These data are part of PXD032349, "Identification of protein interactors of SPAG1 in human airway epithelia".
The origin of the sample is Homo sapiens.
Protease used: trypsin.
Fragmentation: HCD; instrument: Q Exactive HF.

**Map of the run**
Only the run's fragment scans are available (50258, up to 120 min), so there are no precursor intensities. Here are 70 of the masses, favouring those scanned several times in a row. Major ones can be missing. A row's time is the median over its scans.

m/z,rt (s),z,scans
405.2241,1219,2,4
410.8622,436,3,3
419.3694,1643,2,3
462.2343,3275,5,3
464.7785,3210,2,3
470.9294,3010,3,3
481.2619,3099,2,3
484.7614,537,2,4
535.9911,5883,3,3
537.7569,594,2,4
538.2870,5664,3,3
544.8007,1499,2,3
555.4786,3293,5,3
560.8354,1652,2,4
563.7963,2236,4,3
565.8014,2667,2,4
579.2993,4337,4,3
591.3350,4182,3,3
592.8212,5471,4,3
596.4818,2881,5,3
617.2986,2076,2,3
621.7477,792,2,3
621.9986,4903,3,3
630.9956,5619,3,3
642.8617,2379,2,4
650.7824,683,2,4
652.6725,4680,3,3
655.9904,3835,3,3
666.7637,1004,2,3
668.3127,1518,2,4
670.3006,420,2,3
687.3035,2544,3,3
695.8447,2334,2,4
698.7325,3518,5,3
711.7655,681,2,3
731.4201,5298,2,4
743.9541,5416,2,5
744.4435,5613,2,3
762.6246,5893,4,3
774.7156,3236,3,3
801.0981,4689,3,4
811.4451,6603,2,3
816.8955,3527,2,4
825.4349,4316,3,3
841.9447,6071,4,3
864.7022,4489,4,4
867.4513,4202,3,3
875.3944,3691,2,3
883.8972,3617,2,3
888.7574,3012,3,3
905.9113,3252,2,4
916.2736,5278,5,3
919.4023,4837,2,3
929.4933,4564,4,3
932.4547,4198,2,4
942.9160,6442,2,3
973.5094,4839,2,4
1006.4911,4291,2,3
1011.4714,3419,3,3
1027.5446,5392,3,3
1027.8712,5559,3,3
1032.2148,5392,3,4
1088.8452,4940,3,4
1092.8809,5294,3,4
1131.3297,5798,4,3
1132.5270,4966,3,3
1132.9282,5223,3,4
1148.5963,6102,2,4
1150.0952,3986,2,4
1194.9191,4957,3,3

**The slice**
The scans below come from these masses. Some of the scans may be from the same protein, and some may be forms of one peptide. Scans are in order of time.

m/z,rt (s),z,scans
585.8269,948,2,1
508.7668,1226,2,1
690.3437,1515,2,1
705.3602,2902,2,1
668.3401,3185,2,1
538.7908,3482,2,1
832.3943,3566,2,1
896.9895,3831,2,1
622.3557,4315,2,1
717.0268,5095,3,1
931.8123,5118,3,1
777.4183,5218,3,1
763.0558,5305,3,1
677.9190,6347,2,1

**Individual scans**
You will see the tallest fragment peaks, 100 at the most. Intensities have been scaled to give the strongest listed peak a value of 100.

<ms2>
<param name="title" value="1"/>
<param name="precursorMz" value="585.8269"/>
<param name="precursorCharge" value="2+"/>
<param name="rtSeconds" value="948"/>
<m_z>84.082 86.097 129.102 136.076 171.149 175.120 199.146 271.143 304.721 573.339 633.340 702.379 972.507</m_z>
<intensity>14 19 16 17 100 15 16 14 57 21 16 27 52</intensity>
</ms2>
Candidate: VVQAAYARHR (confidence 35%)
Peak identities:
ion	m/z
immonium Y	136.076
a2	171.149
y1	175.120
b2	199.146
y5	702.379
y8	972.507

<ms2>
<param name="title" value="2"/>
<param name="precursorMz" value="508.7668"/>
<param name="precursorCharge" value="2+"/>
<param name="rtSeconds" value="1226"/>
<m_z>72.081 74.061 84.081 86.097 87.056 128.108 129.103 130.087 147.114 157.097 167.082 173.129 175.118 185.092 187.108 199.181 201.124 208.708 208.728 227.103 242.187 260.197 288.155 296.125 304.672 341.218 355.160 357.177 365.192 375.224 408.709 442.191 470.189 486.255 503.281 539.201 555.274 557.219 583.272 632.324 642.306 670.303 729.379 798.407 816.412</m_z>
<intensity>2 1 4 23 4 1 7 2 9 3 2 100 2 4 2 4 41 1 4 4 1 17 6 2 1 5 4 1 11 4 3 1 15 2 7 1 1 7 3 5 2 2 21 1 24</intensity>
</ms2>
Candidate: SLSPEQDIK (confidence 99%)
Peak identities:
ion	m/z
immonium K-NH3	84.081
immonium L/I	86.097
y1-H2O	129.103
y1-NH3	130.087
y1	147.114
int SP-CO	157.097
int SP-H2O	167.082
a2	173.129
int SP	185.092
b2	201.124
int PE	227.103
y2-H2O	242.187
y2	260.197
b3	288.155
int PEQ	355.160
int QDI	357.177
y6 2+	365.192
y3	375.224
y7 2+	408.709
int SPEQ	442.191
int PEQD	470.189
y4-NH3	486.255
y4	503.281
int PEQDI	583.272
y5	632.324
b6	642.306
y6	729.379
y7-H2O	798.407
y7	816.412

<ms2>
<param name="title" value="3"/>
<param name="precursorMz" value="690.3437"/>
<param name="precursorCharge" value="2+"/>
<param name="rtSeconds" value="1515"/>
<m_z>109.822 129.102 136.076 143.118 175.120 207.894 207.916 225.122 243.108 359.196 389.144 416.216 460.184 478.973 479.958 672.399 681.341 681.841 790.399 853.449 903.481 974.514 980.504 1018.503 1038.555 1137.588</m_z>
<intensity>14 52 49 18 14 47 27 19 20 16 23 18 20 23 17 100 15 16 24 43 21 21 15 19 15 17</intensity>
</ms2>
Candidate: none found

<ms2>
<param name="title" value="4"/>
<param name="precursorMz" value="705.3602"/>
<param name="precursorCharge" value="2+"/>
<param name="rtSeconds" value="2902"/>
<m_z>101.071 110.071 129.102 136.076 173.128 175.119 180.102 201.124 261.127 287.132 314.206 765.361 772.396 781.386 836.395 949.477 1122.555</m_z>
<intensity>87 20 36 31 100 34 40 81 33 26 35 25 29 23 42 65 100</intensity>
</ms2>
Candidate: TVLM[Oxidation]LADQM[Oxidation]ISR (confidence 99%)
Peak identities:
ion	m/z
immonium Q	101.071
a2	173.128
y1	175.119
b2	201.124
int LM[Oxidation]	261.127
b3	314.206
y6	765.361
y7-CH4SO	772.396
y7	836.395
y8	949.477

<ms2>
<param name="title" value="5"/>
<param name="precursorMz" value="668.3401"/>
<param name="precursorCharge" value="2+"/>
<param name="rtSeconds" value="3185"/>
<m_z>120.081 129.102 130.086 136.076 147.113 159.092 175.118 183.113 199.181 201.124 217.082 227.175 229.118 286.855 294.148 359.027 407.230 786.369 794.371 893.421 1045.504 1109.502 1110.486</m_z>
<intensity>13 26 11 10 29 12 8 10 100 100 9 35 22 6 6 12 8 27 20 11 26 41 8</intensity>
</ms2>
Candidate: LLSEVM[Oxidation]EELEK (confidence 90%)
Peak identities:
ion	m/z
y1-H2O	129.102
y1-NH3	130.086
y1	147.113
int LS-H2O	183.113
a2	199.181
int LS	201.124
int SE	217.082
b2	227.175
int EV	229.118
y7	893.421
y9-CH4SO	1045.504
y9	1109.502

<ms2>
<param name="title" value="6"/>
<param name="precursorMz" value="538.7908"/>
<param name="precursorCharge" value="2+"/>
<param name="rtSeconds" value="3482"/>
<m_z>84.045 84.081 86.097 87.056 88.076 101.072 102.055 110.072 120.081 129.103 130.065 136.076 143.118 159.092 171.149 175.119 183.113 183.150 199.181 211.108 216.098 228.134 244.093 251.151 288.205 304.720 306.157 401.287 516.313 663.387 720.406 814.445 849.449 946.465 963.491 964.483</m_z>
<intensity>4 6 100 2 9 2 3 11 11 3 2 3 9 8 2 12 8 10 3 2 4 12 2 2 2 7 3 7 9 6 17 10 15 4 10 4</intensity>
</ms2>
Candidate: INEGFDLLR (confidence 99%)
Peak identities:
ion	m/z
immonium E-H2O	84.045
immonium L/I	86.097
immonium N	87.056
immonium E	102.055
immonium F	120.081
y1	175.119
b2-NH3	211.108
int NE-CO	216.098
b2	228.134
int NE	244.093
y2	288.205
y3	401.287
y4	516.313
y5	663.387
y6	720.406
y7	849.449
y8-NH3	946.465
y8	963.491

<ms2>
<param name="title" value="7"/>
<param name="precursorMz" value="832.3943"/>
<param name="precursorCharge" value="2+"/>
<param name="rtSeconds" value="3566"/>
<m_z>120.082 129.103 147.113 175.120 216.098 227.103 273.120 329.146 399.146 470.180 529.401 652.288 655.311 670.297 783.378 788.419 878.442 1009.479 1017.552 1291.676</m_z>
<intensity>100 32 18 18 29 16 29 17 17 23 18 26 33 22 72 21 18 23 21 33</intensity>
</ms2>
Candidate: NM[Oxidation]HATVIPEPATGFY (confidence 90%)
Peak identities:
ion	m/z
immonium F	120.082
int PE	227.103
y2	329.146
b3	399.146
b4	470.180
b6-H2O	652.288
y6	655.311
b6	670.297
b7	783.378
b9	1009.479

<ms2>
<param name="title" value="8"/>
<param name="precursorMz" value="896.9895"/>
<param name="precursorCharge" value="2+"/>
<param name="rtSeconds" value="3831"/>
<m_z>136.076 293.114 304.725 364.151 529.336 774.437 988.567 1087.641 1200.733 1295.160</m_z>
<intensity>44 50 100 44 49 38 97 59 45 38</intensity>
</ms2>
Candidate: YEAAGTLVTLSSAPTAIK (confidence 90%)
Peak identities:
ion	m/z
immonium Y	136.076
b2	293.114
b3	364.151
y5	529.336
y8	774.437
y10	988.567
y11	1087.641
y12	1200.733

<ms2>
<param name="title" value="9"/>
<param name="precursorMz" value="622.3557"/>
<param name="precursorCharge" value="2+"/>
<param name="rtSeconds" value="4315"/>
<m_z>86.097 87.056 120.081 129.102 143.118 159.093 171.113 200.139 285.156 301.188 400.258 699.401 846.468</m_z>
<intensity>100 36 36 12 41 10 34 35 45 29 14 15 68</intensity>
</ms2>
Candidate: GLNIFAVEVGPK (confidence 99%)
Peak identities:
ion	m/z
immonium L/I	86.097
immonium N	87.056
immonium F	120.081
y1-H2O	129.102
a2	143.118
b2	171.113
b3	285.156
y3	301.188
y4	400.258
y7	699.401
y8	846.468

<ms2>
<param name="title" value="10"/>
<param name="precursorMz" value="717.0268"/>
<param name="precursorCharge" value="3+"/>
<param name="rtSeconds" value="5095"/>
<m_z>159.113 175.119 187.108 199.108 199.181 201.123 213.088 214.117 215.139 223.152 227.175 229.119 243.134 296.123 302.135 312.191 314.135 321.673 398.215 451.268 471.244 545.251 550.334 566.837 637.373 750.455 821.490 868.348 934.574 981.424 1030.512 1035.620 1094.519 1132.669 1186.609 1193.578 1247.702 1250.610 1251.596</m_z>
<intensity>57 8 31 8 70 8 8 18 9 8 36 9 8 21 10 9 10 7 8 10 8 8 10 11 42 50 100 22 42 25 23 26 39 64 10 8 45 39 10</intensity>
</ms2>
Candidate: ILEDLDSLGVLIC[Carbamidomethyl]YM[Oxidation]HNK (confidence 99%)
Peak identities:
ion	m/z
a2	199.181
b2	227.175
y3	398.215
b4	471.244
y4	545.251
y6	868.348
y7	981.424
y8-CH4SO	1030.512
y8	1094.519
y10-CH4SO	1186.609
y9	1193.578
y10	1250.610

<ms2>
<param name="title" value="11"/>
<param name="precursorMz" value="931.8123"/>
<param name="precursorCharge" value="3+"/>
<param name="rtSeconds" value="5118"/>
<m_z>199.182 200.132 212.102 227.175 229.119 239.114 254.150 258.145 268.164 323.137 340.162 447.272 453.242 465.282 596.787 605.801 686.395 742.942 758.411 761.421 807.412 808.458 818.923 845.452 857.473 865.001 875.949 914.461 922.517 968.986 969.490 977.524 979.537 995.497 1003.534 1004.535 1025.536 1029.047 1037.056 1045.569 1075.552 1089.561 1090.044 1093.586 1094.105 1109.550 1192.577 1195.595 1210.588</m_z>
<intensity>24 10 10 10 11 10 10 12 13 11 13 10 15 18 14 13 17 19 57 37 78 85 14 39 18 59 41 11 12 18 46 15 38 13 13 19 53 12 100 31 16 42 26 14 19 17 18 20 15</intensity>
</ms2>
Candidate: no confident match

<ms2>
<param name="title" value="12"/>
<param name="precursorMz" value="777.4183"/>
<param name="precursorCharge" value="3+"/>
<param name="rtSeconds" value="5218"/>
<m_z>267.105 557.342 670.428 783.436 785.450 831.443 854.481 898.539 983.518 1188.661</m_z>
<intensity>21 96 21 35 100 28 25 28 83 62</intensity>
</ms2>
Candidate: AAREELLAEFGSGTLDLPALTR (confidence 90%)
Peak identities:
ion	m/z
y5	557.342
y6	670.428
b7	783.436
y7	785.450
b8	854.481
y8	898.539
b9	983.518

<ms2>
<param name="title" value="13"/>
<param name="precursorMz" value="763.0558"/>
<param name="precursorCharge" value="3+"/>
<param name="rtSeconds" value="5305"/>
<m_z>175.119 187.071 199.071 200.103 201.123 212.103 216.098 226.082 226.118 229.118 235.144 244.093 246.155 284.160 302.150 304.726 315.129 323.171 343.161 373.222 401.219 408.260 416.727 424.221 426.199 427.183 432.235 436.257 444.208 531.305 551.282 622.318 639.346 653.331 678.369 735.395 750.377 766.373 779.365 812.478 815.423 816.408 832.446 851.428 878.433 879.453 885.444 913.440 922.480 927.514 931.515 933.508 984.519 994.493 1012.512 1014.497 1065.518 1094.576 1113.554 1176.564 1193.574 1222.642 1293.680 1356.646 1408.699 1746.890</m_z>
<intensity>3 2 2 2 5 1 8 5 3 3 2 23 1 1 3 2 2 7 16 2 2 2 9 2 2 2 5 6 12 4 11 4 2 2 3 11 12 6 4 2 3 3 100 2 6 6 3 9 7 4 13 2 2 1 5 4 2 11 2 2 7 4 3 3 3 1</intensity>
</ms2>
Candidate: LMDAAELVKQPPDVTENPYR via the M+1 peak (confidence 40%)
Peak identities:
ion	m/z
y1	175.119
y6	779.365
y7	878.433
y18-H2O 2+	1012.512
b12	1293.680
b13	1408.699

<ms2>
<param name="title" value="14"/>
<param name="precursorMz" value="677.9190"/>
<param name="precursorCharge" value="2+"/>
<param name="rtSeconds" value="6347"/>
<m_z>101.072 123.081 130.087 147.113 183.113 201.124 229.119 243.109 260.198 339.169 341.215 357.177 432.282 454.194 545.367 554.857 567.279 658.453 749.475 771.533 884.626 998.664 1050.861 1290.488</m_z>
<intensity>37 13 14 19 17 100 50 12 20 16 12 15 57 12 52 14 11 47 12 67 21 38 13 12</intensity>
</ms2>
Candidate: QLDALLEALKLK (confidence 90%)
Peak identities:
ion	m/z
a1	101.072
y1-NH3	130.087
y1	147.113
y2	260.198
b3-H2O	339.169
b3	357.177
y9	998.664

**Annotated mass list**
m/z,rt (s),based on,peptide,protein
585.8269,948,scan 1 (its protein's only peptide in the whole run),VVQAAYARHR (only a guess),"MMP25, if the peptide is right (rests on one peptide)"
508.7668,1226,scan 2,SLSPEQDIK,ACOT9
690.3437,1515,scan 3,unlabelled,-
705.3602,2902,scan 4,TVLM[Oxidation]LADQM[Oxidation]ISR,CSNK1A1 (or a close relative)
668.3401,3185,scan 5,LLSEVM[Oxidation]EELEK,IFT57
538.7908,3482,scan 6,INEGFDLLR,ADH1C
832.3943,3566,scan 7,NM[Oxidation]HATVIPEPATGFY,IFT57
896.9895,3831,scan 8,YEAAGTLVTLSSAPTAIK,COPB1
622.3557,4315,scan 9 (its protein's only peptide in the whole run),GLNIFAVEVGPK,EFCAB7 (rests on one peptide)
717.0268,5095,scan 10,ILEDLDSLGVLIC[Carbamidomethyl]YM[Oxidation]HNK,ACOT9
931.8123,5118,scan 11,unlabelled,-
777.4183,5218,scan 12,AAREELLAEFGSGTLDLPALTR,EPPK1
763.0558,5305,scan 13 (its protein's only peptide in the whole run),LMDAAELVKQPPDVTENPYR via the M+1 peak (only a guess),"CWF19L1, if the peptide is right (rests on one peptide)"
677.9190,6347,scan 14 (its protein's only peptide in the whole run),QLDALLEALKLK,LAMB2 (rests on one peptide)

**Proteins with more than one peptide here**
- Scans 2 and 10: 2 peptides of Acyl-coenzyme A thioesterase 9, mitochondrial (ACOT9, Q9Y305). These scans cover residues 116-133 and 158-166 of its 439 residues.
- Scans 5 and 7: 2 peptides of Intraflagellar transport protein 57 homolog (IFT57, Q9NWB7). These scans cover residues 345-355 and 415-429 of its 429 residues.